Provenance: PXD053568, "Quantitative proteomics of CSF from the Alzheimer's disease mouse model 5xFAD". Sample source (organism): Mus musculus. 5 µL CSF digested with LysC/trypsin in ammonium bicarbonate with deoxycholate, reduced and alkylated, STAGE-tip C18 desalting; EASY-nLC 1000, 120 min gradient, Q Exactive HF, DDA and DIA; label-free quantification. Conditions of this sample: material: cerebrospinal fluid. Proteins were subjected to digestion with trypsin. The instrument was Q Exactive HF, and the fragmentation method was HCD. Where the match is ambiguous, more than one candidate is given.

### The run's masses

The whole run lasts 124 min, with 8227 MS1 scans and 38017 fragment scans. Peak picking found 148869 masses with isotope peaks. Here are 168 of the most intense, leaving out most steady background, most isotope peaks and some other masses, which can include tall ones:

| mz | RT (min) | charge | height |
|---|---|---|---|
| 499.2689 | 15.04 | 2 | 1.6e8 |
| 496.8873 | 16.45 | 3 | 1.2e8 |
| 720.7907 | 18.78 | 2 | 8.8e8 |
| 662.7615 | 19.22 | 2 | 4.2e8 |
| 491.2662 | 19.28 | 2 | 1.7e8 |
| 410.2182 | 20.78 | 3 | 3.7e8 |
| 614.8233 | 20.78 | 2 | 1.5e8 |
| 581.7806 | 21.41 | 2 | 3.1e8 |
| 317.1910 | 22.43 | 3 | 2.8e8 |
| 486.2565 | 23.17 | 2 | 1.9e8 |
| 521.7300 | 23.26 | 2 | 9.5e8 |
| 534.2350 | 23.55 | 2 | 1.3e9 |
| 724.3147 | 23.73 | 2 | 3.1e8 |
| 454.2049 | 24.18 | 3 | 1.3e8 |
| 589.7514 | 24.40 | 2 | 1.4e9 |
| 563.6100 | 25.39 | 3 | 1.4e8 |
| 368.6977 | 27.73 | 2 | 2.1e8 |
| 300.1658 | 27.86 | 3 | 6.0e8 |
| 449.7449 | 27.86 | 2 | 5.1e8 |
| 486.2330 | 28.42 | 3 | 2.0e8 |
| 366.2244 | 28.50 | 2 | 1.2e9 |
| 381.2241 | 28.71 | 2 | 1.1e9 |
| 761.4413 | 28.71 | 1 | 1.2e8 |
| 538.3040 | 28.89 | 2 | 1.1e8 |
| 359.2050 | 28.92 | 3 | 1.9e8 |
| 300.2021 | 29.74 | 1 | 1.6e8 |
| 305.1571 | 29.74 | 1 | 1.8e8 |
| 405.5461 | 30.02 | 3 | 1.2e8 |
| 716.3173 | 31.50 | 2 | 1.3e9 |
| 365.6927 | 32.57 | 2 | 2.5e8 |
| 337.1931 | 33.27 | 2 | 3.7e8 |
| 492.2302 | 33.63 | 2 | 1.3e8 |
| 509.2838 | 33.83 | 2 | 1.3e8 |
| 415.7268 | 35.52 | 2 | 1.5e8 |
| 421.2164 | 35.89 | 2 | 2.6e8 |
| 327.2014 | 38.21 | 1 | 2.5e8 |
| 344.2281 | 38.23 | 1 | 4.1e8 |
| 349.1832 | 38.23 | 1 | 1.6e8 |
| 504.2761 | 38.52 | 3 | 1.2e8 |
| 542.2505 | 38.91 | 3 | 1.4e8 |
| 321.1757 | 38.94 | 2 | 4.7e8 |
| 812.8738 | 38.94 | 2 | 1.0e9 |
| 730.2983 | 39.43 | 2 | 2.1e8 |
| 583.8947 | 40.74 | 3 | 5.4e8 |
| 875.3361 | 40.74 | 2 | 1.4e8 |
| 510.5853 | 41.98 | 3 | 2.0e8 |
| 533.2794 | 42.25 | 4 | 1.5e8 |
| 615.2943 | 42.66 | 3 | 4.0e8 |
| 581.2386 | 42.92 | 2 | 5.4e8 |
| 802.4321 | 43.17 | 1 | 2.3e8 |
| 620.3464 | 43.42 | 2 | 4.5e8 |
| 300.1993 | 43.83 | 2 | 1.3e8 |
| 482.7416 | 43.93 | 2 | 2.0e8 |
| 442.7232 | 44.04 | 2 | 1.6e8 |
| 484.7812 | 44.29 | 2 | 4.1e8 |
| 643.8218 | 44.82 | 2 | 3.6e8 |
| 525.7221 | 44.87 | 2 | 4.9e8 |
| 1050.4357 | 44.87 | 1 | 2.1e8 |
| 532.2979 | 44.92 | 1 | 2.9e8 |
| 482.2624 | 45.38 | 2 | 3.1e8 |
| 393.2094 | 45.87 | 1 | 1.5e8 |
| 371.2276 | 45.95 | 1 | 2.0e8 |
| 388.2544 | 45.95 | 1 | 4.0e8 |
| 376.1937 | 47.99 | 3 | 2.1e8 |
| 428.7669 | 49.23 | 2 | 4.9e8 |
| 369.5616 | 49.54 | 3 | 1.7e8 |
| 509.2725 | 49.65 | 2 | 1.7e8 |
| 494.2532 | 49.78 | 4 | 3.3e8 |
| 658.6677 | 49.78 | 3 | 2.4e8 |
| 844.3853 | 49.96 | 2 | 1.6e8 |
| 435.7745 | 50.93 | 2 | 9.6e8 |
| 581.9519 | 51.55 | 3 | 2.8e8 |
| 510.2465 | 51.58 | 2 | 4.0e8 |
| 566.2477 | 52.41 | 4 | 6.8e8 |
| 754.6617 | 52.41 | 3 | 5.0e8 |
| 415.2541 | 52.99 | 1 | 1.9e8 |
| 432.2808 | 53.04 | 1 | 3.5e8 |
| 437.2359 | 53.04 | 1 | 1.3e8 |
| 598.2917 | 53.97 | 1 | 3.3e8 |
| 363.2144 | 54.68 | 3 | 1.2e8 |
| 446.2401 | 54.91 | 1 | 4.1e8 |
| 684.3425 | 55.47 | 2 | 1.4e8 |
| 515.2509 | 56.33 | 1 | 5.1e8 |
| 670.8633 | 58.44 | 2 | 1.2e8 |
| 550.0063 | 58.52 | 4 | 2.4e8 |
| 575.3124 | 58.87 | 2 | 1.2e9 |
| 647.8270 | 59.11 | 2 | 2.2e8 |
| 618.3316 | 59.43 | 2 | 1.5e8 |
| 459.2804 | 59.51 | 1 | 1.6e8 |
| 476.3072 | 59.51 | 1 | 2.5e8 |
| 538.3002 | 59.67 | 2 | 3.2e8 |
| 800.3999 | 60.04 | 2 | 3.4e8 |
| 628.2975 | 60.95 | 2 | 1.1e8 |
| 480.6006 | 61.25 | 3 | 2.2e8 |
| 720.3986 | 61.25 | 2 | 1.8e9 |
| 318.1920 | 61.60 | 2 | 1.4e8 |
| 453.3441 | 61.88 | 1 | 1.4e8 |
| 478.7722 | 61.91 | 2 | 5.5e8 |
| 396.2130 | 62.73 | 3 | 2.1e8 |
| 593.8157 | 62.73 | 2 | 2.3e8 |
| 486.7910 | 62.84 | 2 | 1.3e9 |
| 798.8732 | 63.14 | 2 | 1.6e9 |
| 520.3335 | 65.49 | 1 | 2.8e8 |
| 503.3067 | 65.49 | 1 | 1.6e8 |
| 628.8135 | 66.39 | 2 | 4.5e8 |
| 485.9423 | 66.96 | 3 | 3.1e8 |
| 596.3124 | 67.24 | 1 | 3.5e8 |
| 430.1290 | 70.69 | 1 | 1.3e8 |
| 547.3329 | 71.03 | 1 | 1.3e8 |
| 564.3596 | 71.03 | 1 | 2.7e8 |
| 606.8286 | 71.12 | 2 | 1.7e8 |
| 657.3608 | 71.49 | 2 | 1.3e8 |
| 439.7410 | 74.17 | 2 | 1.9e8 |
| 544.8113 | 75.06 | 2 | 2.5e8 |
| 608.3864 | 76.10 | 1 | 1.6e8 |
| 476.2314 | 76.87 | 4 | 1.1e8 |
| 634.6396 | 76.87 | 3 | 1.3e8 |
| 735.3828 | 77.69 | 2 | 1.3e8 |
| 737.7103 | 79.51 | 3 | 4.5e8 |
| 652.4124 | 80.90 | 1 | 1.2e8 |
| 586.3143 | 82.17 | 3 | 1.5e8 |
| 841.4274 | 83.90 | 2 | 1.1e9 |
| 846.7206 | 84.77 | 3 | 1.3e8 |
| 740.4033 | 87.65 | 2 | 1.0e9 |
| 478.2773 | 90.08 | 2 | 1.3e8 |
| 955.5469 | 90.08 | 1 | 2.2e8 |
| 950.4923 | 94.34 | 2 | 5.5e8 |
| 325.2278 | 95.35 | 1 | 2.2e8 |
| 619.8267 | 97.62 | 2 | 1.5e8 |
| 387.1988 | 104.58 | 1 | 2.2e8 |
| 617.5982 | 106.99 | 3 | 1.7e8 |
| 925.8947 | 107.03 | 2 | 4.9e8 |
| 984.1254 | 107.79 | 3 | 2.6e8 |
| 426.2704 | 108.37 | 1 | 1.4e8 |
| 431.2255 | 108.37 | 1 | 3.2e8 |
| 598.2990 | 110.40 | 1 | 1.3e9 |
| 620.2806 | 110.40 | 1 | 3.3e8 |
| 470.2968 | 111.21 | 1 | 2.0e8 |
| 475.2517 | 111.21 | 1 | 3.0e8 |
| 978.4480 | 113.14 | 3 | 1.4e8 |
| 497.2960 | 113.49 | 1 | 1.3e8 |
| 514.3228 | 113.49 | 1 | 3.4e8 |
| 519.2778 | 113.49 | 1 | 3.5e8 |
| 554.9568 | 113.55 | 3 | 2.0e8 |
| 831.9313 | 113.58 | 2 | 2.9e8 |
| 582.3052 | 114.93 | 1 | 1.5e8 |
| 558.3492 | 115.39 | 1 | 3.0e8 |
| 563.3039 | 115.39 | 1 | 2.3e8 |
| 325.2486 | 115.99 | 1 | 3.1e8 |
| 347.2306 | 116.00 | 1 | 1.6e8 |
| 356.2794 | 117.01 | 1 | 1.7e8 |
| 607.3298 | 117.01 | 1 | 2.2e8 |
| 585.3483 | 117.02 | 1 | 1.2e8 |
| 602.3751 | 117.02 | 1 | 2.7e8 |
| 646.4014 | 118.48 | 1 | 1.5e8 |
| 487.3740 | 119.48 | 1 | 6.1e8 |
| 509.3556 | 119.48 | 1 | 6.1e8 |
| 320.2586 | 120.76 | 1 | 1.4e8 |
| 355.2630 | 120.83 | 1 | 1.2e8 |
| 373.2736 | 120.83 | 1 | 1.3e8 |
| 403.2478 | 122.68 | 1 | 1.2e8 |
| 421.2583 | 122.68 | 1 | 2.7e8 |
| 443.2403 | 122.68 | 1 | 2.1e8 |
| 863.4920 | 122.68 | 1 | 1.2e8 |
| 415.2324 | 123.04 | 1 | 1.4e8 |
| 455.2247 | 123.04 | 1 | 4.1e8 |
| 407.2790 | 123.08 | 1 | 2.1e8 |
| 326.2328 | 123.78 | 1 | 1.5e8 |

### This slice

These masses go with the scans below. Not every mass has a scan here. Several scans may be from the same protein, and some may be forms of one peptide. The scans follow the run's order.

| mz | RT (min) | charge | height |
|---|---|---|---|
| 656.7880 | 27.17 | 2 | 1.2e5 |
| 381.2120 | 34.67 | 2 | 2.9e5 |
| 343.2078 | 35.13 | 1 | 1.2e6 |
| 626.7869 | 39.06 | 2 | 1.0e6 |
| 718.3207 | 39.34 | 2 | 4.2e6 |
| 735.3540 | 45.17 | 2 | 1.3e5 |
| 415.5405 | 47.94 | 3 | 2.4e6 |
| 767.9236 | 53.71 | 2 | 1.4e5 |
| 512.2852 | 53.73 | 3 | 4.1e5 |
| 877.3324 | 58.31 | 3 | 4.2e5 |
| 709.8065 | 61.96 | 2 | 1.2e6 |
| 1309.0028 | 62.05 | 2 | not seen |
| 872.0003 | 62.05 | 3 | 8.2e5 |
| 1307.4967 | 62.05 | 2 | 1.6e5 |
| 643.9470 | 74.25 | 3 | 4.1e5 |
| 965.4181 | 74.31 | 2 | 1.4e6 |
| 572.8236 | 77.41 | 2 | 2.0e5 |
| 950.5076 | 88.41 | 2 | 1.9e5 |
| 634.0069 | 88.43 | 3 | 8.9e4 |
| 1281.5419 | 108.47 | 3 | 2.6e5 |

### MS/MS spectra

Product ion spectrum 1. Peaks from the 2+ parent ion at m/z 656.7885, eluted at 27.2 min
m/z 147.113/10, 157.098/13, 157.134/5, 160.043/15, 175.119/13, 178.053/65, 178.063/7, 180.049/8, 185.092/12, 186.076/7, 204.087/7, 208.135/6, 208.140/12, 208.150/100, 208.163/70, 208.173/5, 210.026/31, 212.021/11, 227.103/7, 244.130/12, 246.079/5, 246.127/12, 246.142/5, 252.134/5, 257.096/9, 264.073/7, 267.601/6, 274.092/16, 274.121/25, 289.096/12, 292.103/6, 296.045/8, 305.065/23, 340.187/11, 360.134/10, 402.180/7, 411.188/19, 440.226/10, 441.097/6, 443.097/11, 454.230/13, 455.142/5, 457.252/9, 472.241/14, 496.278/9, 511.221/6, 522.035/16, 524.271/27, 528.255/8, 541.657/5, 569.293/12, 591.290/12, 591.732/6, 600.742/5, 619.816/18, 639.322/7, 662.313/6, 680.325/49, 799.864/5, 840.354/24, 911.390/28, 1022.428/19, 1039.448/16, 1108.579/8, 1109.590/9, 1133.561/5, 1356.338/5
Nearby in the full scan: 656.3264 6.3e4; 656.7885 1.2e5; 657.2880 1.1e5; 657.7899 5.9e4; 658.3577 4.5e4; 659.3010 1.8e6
Leading candidate: LC[Carbamidomethyl]QAC[Carbamidomethyl]PEGSYK
Reliability: near certain, 99%
From: Ephrin type-B receptor 6 (Ephb6, O08644)
Fragment matches: y(1)+ at 147.113, a(2)+ at 246.127, b(2)+ at 274.121, C[Carbamidomethyl]QA internal at 360.134, b(3)+ at 402.180, y(4)+ at 454.230, y(9)-H2O++ at 511.221, y(10)-NH3++ at 591.732, y(6)-H2O+ at 662.313, y(6)+ at 680.325, y(7)+ at 840.354, y(8)+ at 911.390, y(9)-NH3+ at 1022.428, y(9)+ at 1039.448

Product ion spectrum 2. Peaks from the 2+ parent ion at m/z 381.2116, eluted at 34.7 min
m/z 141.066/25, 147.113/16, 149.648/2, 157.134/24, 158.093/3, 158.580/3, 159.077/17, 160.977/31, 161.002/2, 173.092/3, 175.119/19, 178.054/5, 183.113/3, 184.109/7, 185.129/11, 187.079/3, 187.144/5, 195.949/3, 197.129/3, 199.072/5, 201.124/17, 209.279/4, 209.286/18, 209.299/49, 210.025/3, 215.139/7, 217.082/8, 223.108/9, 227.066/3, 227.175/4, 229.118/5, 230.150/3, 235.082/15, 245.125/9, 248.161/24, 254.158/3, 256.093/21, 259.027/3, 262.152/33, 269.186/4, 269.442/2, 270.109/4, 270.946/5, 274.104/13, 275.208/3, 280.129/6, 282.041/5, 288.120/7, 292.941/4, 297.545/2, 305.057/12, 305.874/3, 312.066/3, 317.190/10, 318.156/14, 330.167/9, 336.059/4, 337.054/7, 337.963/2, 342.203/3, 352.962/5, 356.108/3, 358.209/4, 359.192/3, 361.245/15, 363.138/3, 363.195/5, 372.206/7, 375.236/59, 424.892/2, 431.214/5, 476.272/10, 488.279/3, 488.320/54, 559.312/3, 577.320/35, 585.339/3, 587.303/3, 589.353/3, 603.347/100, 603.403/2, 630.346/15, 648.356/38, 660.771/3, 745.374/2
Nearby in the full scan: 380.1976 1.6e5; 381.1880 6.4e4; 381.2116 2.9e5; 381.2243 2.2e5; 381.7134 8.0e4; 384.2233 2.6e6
Leading candidate: GTDLLSR
Reliability: near certain, 98%
From: Protocadherin gamma-C5 (Pcdhgc5, Q91XW9)
Fragment matches: b(2)-H2O+ at 141.066, y(1)-NH3+ at 158.093, b(2)+ at 159.077, y(1)+ at 175.119, y(2)-NH3+ at 245.125, b(3)-H2O+ at 256.093, y(2)+ at 262.152, b(3)+ at 274.104, TDL internal at 330.167, DLL internal at 342.203, y(3)-NH3+ at 358.209, prec-H2O++ at 372.206, y(3)+ at 375.236, y(4)+ at 488.320, a(6)+ at 559.312, y(5)-H2O+ at 585.339, b(6)+ at 587.303, y(5)+ at 603.347

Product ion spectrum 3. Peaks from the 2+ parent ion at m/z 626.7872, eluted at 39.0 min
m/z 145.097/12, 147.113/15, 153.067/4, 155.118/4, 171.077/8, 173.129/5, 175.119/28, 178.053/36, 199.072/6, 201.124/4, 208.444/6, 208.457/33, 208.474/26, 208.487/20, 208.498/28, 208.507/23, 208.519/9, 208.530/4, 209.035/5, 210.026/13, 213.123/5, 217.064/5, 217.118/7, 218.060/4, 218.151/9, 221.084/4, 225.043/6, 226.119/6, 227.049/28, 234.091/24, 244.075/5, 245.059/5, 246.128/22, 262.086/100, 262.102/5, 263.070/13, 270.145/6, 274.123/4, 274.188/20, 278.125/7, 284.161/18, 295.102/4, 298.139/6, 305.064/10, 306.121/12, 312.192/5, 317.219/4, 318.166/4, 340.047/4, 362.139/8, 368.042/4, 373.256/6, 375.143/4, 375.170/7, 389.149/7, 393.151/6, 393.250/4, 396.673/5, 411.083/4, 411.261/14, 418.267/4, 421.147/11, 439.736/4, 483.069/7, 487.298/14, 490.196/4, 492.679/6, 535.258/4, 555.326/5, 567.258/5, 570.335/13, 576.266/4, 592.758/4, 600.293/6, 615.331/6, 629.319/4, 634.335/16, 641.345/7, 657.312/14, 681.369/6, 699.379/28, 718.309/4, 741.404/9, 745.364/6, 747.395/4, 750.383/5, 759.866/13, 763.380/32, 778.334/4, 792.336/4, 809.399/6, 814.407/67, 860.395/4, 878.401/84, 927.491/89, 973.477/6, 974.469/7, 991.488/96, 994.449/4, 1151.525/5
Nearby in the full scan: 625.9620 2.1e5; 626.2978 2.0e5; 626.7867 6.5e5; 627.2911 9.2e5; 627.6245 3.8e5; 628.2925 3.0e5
Leading candidate: TC[Carbamidomethyl]LDEM[Oxidation]NVVR
Reliability: near certain, 99%
From: Protein kinase C-binding protein NELL2 (Nell2, Q61220)
Fragment matches: y(1)+ at 175.119, a(2)+ at 234.091, b(2)-H2O+ at 244.075, b(2)+ at 262.086, y(2)+ at 274.188, y(3)+ at 373.256, b(3)+ at 375.170, C[Carbamidomethyl]LD internal at 389.149, y(4)+ at 487.298, b(4)+ at 490.196, y(9)-H2O++ at 567.258, y(5)-CH4SO+ at 570.335, y(9)++ at 576.266, y(5)+ at 634.335, y(6)-CH4SO+ at 699.379, y(6)-H2O+ at 745.364, y(6)+ at 763.380, y(7)-CH4SO+ at 814.407, y(7)-H2O+ at 860.395, y(7)+ at 878.401, y(8)-CH4SO+ at 927.491, y(8)-H2O+ at 973.477, y(8)-NH3+ at 974.469, y(8)+ at 991.488, y(9)+ at 1151.525
Likely interfering peptide: M[Oxidation]DVC[Carbamidomethyl]ETHLHWHTVAK (3+), giving y(1)+ at 147.113, y(2)+ at 218.151, b(2)+ at 263.070, y(3)+ at 317.219, b(3)+ at 362.139, y(4)+ at 418.267, y(5)+ at 555.326, y(6)+ at 741.404

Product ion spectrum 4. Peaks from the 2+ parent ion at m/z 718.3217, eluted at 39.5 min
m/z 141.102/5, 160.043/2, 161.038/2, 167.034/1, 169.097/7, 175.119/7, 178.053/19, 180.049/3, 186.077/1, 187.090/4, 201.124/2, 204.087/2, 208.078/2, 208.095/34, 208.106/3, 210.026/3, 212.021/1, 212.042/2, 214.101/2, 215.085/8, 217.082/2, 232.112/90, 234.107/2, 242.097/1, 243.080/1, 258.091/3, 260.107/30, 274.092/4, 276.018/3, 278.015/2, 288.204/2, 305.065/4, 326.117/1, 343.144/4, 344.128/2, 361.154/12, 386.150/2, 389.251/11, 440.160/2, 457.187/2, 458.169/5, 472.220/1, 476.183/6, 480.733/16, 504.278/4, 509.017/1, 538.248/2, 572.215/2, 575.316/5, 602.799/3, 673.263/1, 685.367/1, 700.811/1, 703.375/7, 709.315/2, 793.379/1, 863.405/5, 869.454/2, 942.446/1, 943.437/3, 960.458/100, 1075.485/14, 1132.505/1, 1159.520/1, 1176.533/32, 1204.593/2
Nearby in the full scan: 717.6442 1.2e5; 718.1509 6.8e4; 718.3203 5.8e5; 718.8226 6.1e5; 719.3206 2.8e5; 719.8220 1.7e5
Leading candidate: C[Carbamidomethyl]VTDPC[Carbamidomethyl]QADTIR
Reliability: near certain, 99%
From: Protein kinase C-binding protein NELL2 (Nell2, Q61220)
Fragment matches: y(1)+ at 175.119, VT internal at 201.124, TD internal at 217.082, a(2)+ at 232.112, b(2)-H2O+ at 242.097, PC[Carbamidomethyl] internal at 258.091, b(2)+ at 260.107, y(2)+ at 288.204, b(3)-H2O+ at 343.144, b(3)+ at 361.154, PC[Carbamidomethyl]Q internal at 386.150, y(3)+ at 389.251, PC[Carbamidomethyl]QA internal at 457.187, b(4)-H2O+ at 458.169, y(8)-NH3++ at 472.220, b(4)+ at 476.183, y(8)++ at 480.733, y(4)+ at 504.278, y(9)++ at 538.248, PC[Carbamidomethyl]QAD internal at 572.215, y(5)+ at 575.316, PC[Carbamidomethyl]QADT internal at 673.263, y(6)-H2O+ at 685.367, y(6)+ at 703.375, prec-H2O++ at 709.315, y(7)+ at 863.405, y(8)-H2O+ at 942.446, y(8)-NH3+ at 943.437, y(8)+ at 960.458, y(9)+ at 1075.485, y(10)+ at 1176.533

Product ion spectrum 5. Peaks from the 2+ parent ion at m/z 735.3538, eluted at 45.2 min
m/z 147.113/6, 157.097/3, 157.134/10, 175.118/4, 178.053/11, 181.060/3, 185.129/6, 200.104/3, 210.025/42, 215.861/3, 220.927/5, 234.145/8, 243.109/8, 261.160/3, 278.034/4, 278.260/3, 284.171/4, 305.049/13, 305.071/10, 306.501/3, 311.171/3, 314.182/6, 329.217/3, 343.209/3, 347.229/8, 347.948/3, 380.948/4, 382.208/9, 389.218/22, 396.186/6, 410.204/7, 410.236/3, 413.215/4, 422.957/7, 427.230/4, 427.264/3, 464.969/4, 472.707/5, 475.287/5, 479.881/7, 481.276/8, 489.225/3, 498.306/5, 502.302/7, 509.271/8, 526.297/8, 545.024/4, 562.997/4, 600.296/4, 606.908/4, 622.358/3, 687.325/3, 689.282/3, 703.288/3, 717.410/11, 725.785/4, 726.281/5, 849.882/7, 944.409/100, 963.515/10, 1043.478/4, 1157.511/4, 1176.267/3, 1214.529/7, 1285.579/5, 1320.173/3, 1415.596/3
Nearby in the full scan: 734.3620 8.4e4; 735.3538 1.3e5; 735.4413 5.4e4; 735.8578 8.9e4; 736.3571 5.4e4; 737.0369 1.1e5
Leading candidate: ALAGNVPC[Carbamidomethyl]SPC[Carbamidomethyl]PAR
Reliability: near certain, 99%
From: Ephrin type-B receptor 6 (Ephb6, O08644)
Fragment matches: a(2)+ at 157.134, y(1)+ at 175.118, b(2)+ at 185.129, AGN internal at 243.109, NVP internal at 311.171, y(3)+ at 343.209, b(5)-NH3+ at 410.204, b(5)+ at 427.230, y(8)++ at 472.707, a(6)+ at 498.306, b(6)-NH3+ at 509.271, b(6)+ at 526.297, y(5)+ at 600.296, y(6)+ at 687.325, y(8)+ at 944.409, y(9)+ at 1043.478, y(10)+ at 1157.511, y(12)+ at 1285.579

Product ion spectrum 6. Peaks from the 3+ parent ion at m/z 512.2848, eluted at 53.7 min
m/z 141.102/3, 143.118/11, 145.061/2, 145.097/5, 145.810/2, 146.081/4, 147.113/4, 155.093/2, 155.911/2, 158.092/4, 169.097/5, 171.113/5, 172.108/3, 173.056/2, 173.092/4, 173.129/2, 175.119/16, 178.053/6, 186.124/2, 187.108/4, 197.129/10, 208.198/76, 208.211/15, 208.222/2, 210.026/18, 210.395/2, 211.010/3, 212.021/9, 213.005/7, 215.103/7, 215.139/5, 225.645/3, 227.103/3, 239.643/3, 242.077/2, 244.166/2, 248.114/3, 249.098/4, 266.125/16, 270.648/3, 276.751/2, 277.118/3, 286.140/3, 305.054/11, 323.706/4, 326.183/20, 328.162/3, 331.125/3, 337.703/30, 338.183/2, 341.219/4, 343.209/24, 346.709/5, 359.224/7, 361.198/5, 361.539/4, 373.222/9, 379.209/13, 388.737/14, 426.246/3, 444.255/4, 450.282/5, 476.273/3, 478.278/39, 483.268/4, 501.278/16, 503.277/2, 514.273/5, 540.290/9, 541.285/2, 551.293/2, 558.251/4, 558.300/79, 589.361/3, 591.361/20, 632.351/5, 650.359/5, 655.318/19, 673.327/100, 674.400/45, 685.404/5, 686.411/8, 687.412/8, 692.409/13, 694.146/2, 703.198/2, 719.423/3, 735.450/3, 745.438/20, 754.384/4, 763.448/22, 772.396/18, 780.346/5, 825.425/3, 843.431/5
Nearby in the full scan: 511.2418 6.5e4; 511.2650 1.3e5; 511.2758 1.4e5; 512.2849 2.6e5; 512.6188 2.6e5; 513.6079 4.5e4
Leading candidate: HQLVLTAVDGGTPAR
Reliability: near certain, 99%
From: Protocadherin gamma-C5 (Pcdhgc5, Q91XW9)
Fragment matches: PA-CO internal at 141.102, AV-CO internal at 143.118, DG-CO internal at 145.061, TA-CO internal at 145.097, y(1)-NH3+ at 158.092, PA internal at 169.097, AV internal at 171.113, y(3)++ at 172.108, DG internal at 173.056, TA internal at 173.092, y(1)+ at 175.119, VD-CO internal at 187.108, LT-H2O internal at 197.129, VD internal at 215.103, LT internal at 215.139, b(4)++ at 239.643, b(2)-H2O+ at 248.114, b(2)-NH3+ at 249.098, b(2)+ at 266.125, y(6)-H2O++ at 270.648, AVD internal at 286.140, y(3)-NH3+ at 326.183, y(7)-H2O++ at 328.162, DGGT internal at 331.125, b(6)-H2O++ at 337.703, QLV internal at 341.219, y(3)+ at 343.209, b(6)++ at 346.709, b(3)-H2O+ at 361.198, b(7)-H2O++ at 373.222, b(3)+ at 379.209, y(4)-H2O+ at 426.246, y(4)+ at 444.255, a(4)+ at 450.282, b(4)+ at 478.278, y(5)-H2O+ at 483.268, y(5)+ at 501.278, y(6)-H2O+ at 540.290, y(6)+ at 558.300, b(5)+ at 591.361, y(7)-H2O+ at 655.318, y(7)+ at 673.327, b(6)-H2O+ at 674.400, b(6)+ at 692.409, a(7)+ at 735.450, b(7)-H2O+ at 745.438, y(8)-H2O+ at 754.384, b(7)+ at 763.448, y(8)+ at 772.396, y(9)-H2O+ at 825.425, y(9)+ at 843.431

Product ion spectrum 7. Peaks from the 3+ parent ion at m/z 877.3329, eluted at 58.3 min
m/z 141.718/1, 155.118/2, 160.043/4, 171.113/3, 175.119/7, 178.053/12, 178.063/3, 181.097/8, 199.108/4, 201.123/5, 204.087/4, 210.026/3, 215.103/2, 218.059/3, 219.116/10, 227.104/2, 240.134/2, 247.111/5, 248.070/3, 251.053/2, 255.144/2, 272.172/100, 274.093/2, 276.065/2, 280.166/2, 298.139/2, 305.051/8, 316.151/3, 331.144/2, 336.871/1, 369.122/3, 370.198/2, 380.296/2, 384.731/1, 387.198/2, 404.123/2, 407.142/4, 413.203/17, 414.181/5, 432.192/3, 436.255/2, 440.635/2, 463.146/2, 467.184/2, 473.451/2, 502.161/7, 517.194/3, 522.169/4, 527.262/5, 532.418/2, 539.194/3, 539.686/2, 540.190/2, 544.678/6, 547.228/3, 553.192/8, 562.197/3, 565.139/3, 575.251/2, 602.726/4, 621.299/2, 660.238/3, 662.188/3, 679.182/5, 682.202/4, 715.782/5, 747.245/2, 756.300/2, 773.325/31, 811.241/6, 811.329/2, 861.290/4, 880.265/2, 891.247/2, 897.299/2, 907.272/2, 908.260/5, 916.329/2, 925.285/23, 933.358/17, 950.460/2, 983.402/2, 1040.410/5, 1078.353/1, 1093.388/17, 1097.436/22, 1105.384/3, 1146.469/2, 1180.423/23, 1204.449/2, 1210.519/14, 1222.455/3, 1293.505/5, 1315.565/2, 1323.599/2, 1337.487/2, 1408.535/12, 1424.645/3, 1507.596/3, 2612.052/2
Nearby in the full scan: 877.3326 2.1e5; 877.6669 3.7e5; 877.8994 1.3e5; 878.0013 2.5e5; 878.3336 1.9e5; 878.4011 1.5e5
Leading candidate: M[Oxidation]VC[Carbamidomethyl]DC[Carbamidomethyl]ENPTVDLSC[Carbamidomethyl]C[Carbamidomethyl]PEC[Carbamidomethyl]DPR
Reliability: near certain, 99%
From: Protein kinase C-binding protein NELL2 (Nell2, Q61220)
Fragment matches: PT-CO internal at 171.113, y(1)+ at 175.119, PT-H2O internal at 181.097, PT internal at 199.108, TV internal at 201.123, VD internal at 215.103, a(2)+ at 219.116, PE internal at 227.104, b(2)+ at 247.111, SC[Carbamidomethyl] internal at 248.070, y(2)-NH3+ at 255.144, y(2)+ at 272.172, C[Carbamidomethyl]D internal at 276.065, TVD-H2O internal at 298.139, TVD internal at 316.151, y(3)+ at 387.198, C[Carbamidomethyl]EN internal at 404.123, b(3)+ at 407.142, PTVD internal at 413.203, y(7)++ at 467.184, PEC[Carbamidomethyl]D internal at 502.161, b(4)+ at 522.169, y(4)+ at 547.228, C[Carbamidomethyl]DC[Carbamidomethyl]E internal at 565.139, b(5)+ at 682.202, b(6)-CH4SO+ at 747.245, y(6)-NH3+ at 756.300, y(6)+ at 773.325, b(6)+ at 811.241, b(7)-CH4SO+ at 861.290, b(7)-H2O+ at 907.272, b(7)-NH3+ at 908.260, y(7)-NH3+ at 916.329, b(7)+ at 925.285, y(7)+ at 933.358, y(8)+ at 1093.388, b(9)-H2O+ at 1105.384, y(9)+ at 1180.423, b(10)-H2O+ at 1204.449, b(10)+ at 1222.455, y(10)+ at 1293.505, b(11)+ at 1337.487, y(11)+ at 1408.535, y(12)+ at 1507.596

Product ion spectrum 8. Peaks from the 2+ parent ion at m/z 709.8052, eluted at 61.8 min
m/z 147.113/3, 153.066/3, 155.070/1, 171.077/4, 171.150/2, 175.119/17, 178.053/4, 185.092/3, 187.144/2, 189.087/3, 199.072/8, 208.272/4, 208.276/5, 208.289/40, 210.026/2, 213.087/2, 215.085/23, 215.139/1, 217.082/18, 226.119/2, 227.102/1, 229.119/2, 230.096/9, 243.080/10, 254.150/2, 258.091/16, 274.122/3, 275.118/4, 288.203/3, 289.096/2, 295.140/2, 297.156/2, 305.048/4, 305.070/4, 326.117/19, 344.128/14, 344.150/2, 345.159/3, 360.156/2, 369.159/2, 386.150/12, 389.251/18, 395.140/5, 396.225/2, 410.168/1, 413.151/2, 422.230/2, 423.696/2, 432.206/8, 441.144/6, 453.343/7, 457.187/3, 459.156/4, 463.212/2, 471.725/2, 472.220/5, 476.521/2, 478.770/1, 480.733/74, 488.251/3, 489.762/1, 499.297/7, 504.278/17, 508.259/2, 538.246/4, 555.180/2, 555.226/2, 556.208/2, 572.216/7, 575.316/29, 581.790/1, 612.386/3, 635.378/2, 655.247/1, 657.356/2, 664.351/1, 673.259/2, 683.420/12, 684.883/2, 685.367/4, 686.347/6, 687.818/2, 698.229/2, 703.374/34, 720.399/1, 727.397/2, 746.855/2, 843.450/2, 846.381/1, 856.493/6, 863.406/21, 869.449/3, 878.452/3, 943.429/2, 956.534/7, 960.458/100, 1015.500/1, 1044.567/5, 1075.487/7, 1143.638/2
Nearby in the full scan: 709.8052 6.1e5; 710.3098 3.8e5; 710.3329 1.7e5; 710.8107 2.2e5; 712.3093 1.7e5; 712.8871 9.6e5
Against scan 4, this peptide measures about 17.03 Da lighter. Shared peaks include scan 4's y(4)+, y(5)+, y(6)+, y(7)+, y(8)+, y(8)++, y(9)+ and y(9)++. Shifted by that mass: that scan's b(2)+ to 243.080, b(3)+ to 344.128, b(4)+ to 459.156.
Leading candidate: C[Pyro-carbamidomethyl]VTDPC[Carbamidomethyl]QADTIR
Reliability: likely, 75%
From: Protein kinase C-binding protein NELL2 (Nell2, Q61220), if the peptide is right
Fragment matches: y(1)+ at 175.119, DP-CO internal at 185.092, TI-CO internal at 187.144, TD-CO internal at 189.087, TD-H2O internal at 199.072, DP internal at 213.087, a(2)+ at 215.085, TI internal at 215.139, TD internal at 217.082, PC[Carbamidomethyl]-CO internal at 230.096, b(2)+ at 243.080, PC[Carbamidomethyl] internal at 258.091, y(2)+ at 288.203, C[Carbamidomethyl]Q internal at 289.096, b(3)-H2O+ at 326.117, b(3)+ at 344.128, PC[Carbamidomethyl]Q internal at 386.150, y(3)+ at 389.251, y(7)-NH3++ at 423.696, y(7)++ at 432.206, b(4)-H2O+ at 441.144, PC[Carbamidomethyl]QA internal at 457.187, b(4)+ at 459.156, y(8)-H2O++ at 471.725, y(8)-NH3++ at 472.220, y(8)++ at 480.733, y(4)+ at 504.278, y(9)++ at 538.246, b(5)+ at 556.208, PC[Carbamidomethyl]QAD internal at 572.216, y(5)+ at 575.316, PC[Carbamidomethyl]QADT internal at 673.259, y(6)-H2O+ at 685.367, y(6)-NH3+ at 686.347, b(6)-H2O+ at 698.229, y(6)+ at 703.374, y(7)-NH3+ at 846.381, y(7)+ at 863.406, y(8)-NH3+ at 943.429, y(8)+ at 960.458, y(9)+ at 1075.487

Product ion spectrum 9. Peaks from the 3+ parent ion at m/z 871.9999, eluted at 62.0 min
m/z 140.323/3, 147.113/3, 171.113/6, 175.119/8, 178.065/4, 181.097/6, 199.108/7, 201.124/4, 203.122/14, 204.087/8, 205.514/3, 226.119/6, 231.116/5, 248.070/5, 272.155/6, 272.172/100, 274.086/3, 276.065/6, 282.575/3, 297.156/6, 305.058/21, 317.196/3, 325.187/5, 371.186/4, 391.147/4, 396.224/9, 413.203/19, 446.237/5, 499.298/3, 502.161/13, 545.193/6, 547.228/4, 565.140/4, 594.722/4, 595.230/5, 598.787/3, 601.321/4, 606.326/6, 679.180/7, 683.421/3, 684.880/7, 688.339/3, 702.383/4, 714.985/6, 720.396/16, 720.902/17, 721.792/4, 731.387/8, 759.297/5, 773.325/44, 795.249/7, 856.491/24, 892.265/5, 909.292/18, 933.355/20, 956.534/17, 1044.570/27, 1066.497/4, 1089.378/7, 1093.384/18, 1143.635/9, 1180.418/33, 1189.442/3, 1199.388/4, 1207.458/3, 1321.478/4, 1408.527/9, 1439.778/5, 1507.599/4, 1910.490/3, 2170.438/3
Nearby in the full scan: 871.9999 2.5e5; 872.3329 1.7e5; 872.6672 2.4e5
Against scan 7, the neutral mass is about 16.00 Da lighter. Recurring here: that scan's y(2)+, y(4)+, y(6)+, y(7)+, y(8)+, y(9)+, y(11)+ and y(12)+. Moved by the same mass: that scan's b(2)+ to 231.116, b(3)+ to 391.147, b(6)+ to 795.249, b(7)+ to 909.292, b(11)+ to 1321.478.
Leading candidate: MVC[Carbamidomethyl]DC[Carbamidomethyl]ENPTVDLSC[Carbamidomethyl]C[Carbamidomethyl]PEC[Carbamidomethyl]DPR
Reliability: near certain, 99%
From: Protein kinase C-binding protein NELL2 (Nell2, Q61220)
Fragment matches: PT-CO internal at 171.113, y(1)+ at 175.119, PT-H2O internal at 181.097, PT internal at 199.108, TV internal at 201.124, a(2)+ at 203.122, b(2)+ at 231.116, SC[Carbamidomethyl] internal at 248.070, y(2)+ at 272.172, C[Carbamidomethyl]D internal at 276.065, b(3)+ at 391.147, PTVD internal at 413.203, PEC[Carbamidomethyl]D internal at 502.161, y(4)+ at 547.228, C[Carbamidomethyl]DC[Carbamidomethyl]E internal at 565.140, y(6)+ at 773.325, b(6)+ at 795.249, b(7)-NH3+ at 892.265, b(7)+ at 909.292, y(7)+ at 933.355, b(9)-H2O+ at 1089.378, y(8)+ at 1093.384, y(9)+ at 1180.418, b(10)-NH3+ at 1189.442, b(11)+ at 1321.478, y(11)+ at 1408.527, y(12)+ at 1507.599

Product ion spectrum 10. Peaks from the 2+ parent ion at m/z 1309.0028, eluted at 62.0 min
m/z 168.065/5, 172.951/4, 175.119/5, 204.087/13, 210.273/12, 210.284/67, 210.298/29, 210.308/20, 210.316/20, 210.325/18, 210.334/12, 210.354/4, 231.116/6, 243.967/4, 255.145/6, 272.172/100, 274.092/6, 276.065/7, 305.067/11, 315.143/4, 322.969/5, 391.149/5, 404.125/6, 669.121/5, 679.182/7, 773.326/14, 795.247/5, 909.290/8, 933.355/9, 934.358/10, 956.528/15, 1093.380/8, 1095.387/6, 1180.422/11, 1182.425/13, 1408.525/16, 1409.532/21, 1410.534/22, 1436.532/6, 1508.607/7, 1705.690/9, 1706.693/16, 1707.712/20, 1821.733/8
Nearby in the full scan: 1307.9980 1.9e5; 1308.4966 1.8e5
Leading candidate: MVC[Carbamidomethyl]DC[Carbamidomethyl]ENPTVDLSC[Carbamidomethyl]C[Carbamidomethyl]PEC[Carbamidomethyl]DPR via the M+3 peak
Reliability: near certain, 99%
From: Protein kinase C-binding protein NELL2 (Nell2, Q61220)
Fragment matches: y(1)+ at 175.119, b(2)+ at 231.116, y(2)-NH3+ at 255.145, y(2)+ at 272.172, b(3)+ at 391.149, C[Carbamidomethyl]EN internal at 404.125, y(6)+ at 773.326, b(6)+ at 795.247, b(7)+ at 909.290, y(7)+ at 933.355, y(7)+ isotope at 934.358, y(8)+ at 1093.380, y(9)+ at 1180.422, y(11)+ at 1408.525, y(11)+ isotope at 1409.532, y(11)+ 2nd isotope at 1410.534, y(14)+ at 1705.690, y(14)+ isotope at 1706.693

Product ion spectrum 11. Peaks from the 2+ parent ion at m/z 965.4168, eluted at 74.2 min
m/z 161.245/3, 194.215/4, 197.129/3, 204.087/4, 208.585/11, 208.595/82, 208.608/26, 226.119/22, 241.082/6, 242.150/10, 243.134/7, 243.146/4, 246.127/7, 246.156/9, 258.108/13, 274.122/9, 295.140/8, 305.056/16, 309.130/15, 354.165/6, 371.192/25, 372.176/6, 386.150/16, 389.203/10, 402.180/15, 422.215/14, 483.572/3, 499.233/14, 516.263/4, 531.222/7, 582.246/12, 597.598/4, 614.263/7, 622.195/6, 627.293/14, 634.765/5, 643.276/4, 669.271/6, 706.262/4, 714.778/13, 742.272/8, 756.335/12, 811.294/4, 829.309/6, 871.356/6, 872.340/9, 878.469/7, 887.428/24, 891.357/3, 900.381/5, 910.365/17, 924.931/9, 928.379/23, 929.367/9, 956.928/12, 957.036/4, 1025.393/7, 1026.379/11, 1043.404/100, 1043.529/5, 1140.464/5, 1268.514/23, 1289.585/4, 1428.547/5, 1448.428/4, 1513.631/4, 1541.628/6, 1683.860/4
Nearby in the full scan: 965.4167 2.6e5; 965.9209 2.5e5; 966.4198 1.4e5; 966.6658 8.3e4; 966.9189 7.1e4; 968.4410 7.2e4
Leading candidate: NGHLC[Carbamidomethyl]C[Carbamidomethyl]SVDPQC[Carbamidomethyl]LQEL
Reliability: near certain, 99%
From: Protein kinase C-binding protein NELL2 (Nell2, Q61220)
Fragment matches: PQ internal at 226.119, LQ internal at 242.150, y(2)-H2O+ at 243.134, LC[Carbamidomethyl]-CO internal at 246.127, QE internal at 258.108, LC[Carbamidomethyl] internal at 274.122, b(3)+ at 309.130, y(3)-H2O+ at 371.192, y(3)-NH3+ at 372.176, PQC[Carbamidomethyl] internal at 386.150, y(3)+ at 389.203, QC[Carbamidomethyl]L internal at 402.180, b(4)+ at 422.215, PQC[Carbamidomethyl]L internal at 499.233, C[Carbamidomethyl]LQE internal at 531.222, b(5)+ at 582.246, PQC[Carbamidomethyl]LQ internal at 627.293, b(11)++ at 634.765, b(12)-NH3++ at 706.262, b(12)++ at 714.778, b(6)+ at 742.272, PQC[Carbamidomethyl]LQE internal at 756.335, b(7)-H2O+ at 811.294, b(7)+ at 829.309, y(7)+ at 887.428, b(15)-NH3++ at 891.357, a(8)+ at 900.381, b(8)-H2O+ at 910.365, b(8)+ at 928.379, b(9)-H2O+ at 1025.393, b(9)-NH3+ at 1026.379, b(9)+ at 1043.404, b(10)+ at 1140.464, b(11)+ at 1268.514, b(12)+ at 1428.547, a(13)+ at 1513.631, b(13)+ at 1541.628

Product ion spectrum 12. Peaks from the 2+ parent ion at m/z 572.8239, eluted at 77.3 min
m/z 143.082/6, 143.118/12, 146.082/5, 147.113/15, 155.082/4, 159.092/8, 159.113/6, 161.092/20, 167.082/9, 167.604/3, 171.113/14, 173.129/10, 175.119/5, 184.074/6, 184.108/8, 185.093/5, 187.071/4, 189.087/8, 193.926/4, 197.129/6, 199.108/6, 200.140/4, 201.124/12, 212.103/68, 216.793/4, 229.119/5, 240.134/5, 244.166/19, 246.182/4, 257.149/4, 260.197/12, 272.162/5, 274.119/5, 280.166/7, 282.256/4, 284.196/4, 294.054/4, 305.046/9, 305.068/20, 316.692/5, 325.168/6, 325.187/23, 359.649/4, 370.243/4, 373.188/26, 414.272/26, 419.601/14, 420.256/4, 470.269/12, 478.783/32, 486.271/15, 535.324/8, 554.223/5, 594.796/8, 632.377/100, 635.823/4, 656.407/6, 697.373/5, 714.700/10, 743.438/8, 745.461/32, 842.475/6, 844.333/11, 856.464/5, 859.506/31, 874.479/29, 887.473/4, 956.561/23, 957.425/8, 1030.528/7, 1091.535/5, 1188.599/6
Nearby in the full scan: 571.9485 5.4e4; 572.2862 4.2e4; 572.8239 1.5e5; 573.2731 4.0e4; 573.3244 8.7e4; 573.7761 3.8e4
Leading candidate: TSPNLPFQIK
Reliability: near certain, 99%
From: Protocadherin gamma-C5 (Pcdhgc5, Q91XW9)
Fragment matches: y(1)+ at 147.113, a(2)+ at 161.092, b(2)+ at 189.087, y(2)+ at 260.197, y(5)++ at 316.692, PNL internal at 325.187, y(3)-H2O+ at 370.243, PFQ internal at 373.188, y(8)-NH3++ at 470.269, y(8)++ at 478.783, LPFQ internal at 486.271, y(4)+ at 535.324, y(5)+ at 632.377, y(6)+ at 745.461, y(7)-NH3+ at 842.475, y(7)+ at 859.506, y(8)+ at 956.561

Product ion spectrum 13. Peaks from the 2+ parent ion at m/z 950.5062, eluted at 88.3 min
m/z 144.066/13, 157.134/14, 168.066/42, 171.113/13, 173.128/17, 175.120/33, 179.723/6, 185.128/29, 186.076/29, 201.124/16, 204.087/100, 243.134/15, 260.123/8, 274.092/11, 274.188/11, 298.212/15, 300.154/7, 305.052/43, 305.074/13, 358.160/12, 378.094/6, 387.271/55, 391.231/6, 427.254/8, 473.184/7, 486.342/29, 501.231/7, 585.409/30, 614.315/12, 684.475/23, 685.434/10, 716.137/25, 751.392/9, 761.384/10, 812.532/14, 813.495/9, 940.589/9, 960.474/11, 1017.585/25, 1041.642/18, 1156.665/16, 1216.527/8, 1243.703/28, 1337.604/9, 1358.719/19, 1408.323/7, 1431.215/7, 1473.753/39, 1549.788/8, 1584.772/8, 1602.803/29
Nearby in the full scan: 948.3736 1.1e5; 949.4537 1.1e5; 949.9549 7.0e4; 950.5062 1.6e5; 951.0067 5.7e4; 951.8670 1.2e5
Leading candidate: ALLEDDSDTQQVVVLVR
Reliability: near certain, 99%
From: Protocadherin gamma-C5 (Pcdhgc5, Q91XW9)
Fragment matches: a(2)+ at 157.134, y(1)+ at 175.120, b(2)+ at 185.128, LE internal at 243.134, y(2)+ at 274.188, b(3)+ at 298.212, LED internal at 358.160, y(3)+ at 387.271, b(4)+ at 427.254, LEDD internal at 473.184, y(4)+ at 486.342, y(5)+ at 585.409, y(6)+ at 684.475, y(7)+ at 812.532, y(8)+ at 940.589, y(9)+ at 1041.642, y(10)+ at 1156.665, b(11)+ at 1216.527, y(11)+ at 1243.703, y(12)+ at 1358.719, y(13)+ at 1473.753, y(14)-H2O+ at 1584.772, y(14)+ at 1602.803

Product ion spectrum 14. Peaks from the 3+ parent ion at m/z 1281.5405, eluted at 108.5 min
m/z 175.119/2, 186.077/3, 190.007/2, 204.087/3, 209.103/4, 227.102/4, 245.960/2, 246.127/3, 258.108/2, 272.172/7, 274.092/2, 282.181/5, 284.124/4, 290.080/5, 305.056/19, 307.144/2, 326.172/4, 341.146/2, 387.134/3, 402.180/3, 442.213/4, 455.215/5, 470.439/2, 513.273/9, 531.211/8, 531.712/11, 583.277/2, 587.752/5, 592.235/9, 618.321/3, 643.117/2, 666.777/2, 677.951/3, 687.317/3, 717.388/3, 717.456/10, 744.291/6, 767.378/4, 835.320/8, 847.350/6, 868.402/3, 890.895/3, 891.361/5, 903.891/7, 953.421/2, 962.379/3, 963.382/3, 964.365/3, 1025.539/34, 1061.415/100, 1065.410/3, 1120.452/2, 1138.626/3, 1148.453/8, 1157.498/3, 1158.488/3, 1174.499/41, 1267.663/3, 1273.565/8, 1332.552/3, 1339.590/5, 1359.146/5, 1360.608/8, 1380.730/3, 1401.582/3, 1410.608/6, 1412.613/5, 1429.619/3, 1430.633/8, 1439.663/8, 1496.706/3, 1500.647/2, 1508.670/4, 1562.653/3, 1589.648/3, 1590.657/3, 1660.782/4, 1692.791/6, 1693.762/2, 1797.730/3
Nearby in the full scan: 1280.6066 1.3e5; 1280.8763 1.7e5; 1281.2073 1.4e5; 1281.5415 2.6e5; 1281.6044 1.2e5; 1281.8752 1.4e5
Leading candidate: C[Carbamidomethyl]LQGEVDC[Carbamidomethyl]WPLAC[Carbamidomethyl]PEVEC[Carbamidomethyl]EFSVLPENEC[Carbamidomethyl]C[Carbamidomethyl]PR via the M+3 peak
Reliability: near certain, 99%
From: Protein kinase C-binding protein NELL2 (Nell2, Q61220)
Fragment matches: y(1)+ at 175.119, PE internal at 227.102, a(2)+ at 246.127, y(2)+ at 272.172, PLA internal at 282.181, EC[Carbamidomethyl] internal at 290.080, PEV internal at 326.172, PEN internal at 341.146, C[Carbamidomethyl]PE internal at 387.134, b(3)+ at 402.180, PLAC[Carbamidomethyl] internal at 442.213, PEVE internal at 455.215, y(8)++ at 531.211, y(8)++ isotope at 531.712, y(9)++ at 587.752, y(4)+ at 592.235, b(6)+ at 687.317, PEVEC[Carbamidomethyl]E internal at 744.291, y(6)+ at 835.320, b(8)+ at 962.379, b(8)+ isotope at 963.382, y(7)+ at 964.365, y(8)+ at 1061.415, a(9)+ at 1120.452, b(9)+ at 1148.453, y(9)+ at 1174.499, y(10)+ at 1273.565, y(11)+ at 1360.608, b(12)-NH3+ at 1412.613, b(12)+ at 1429.619, b(12)+ isotope at 1430.633, b(13)+ at 1589.648, b(13)+ isotope at 1590.657, b(15)-H2O+ at 1797.730

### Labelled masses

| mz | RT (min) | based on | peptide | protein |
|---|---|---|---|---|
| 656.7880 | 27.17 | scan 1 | LC[Carbamidomethyl]QAC[Carbamidomethyl]PEGSYK | Ephb6 |
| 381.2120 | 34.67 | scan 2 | GTDLLSR | Pcdhgc5 |
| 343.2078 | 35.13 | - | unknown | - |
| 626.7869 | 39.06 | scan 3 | TC[Carbamidomethyl]LDEM[Oxidation]NVVR | Nell2 |
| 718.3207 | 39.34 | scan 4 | C[Carbamidomethyl]VTDPC[Carbamidomethyl]QADTIR | Nell2 |
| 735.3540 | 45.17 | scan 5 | ALAGNVPC[Carbamidomethyl]SPC[Carbamidomethyl]PAR | Ephb6 |
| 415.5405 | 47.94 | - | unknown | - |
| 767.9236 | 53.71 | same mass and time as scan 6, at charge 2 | HQLVLTAVDGGTPAR | Pcdhgc5 |
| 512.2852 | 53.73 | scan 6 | HQLVLTAVDGGTPAR | Pcdhgc5 |
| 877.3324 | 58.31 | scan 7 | M[Oxidation]VC[Carbamidomethyl]DC[Carbamidomethyl]ENPTVDLSC[Carbamidomethyl]C[Carbamidomethyl]PEC[Carbamidomethyl]DPR | Nell2 |
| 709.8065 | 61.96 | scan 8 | C[Pyro-carbamidomethyl]VTDPC[Carbamidomethyl]QADTIR (uncertain) | Nell2, if the peptide is right |
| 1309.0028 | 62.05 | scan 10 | MVC[Carbamidomethyl]DC[Carbamidomethyl]ENPTVDLSC[Carbamidomethyl]C[Carbamidomethyl]PEC[Carbamidomethyl]DPR via the M+3 peak | Nell2 |
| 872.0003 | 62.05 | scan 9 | MVC[Carbamidomethyl]DC[Carbamidomethyl]ENPTVDLSC[Carbamidomethyl]C[Carbamidomethyl]PEC[Carbamidomethyl]DPR | Nell2 |
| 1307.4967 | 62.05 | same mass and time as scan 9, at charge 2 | MVC[Carbamidomethyl]DC[Carbamidomethyl]ENPTVDLSC[Carbamidomethyl]C[Carbamidomethyl]PEC[Carbamidomethyl]DPR | Nell2 |
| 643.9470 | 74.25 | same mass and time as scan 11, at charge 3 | NGHLC[Carbamidomethyl]C[Carbamidomethyl]SVDPQC[Carbamidomethyl]LQEL | Nell2 |
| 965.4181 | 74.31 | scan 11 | NGHLC[Carbamidomethyl]C[Carbamidomethyl]SVDPQC[Carbamidomethyl]LQEL | Nell2 |
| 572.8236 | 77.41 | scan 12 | TSPNLPFQIK | Pcdhgc5 |
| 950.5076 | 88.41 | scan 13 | ALLEDDSDTQQVVVLVR | Pcdhgc5 |
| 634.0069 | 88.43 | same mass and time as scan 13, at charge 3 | ALLEDDSDTQQVVVLVR | Pcdhgc5 |
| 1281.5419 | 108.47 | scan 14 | C[Carbamidomethyl]LQGEVDC[Carbamidomethyl]WPLAC[Carbamidomethyl]PEVEC[Carbamidomethyl]EFSVLPENEC[Carbamidomethyl]C[Carbamidomethyl]PR via the M+3 peak | Nell2 |

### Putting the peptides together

- Scans 1 and 5: 2 peptides of Ephrin type-B receptor 6 (Ephb6, O08644). These scans cover residues 308-332 of its 1014 residues.
- Scans 2, 6, 12 and 13: 4 peptides of Protocadherin gamma-C5 (Pcdhgc5, Q91XW9). These scans cover residues 56-62, 208-222, 389-398 and 633-649 of its 944 residues.
- Scans 3, 4, 7, 9, 10, 11 and 14: 5 peptides of Protein kinase C-binding protein NELL2 (Nell2, Q61220). These scans cover residues 678-698, 727-769, 775-784 and 804-819 of its 819 residues. Scan 8 may belong here too.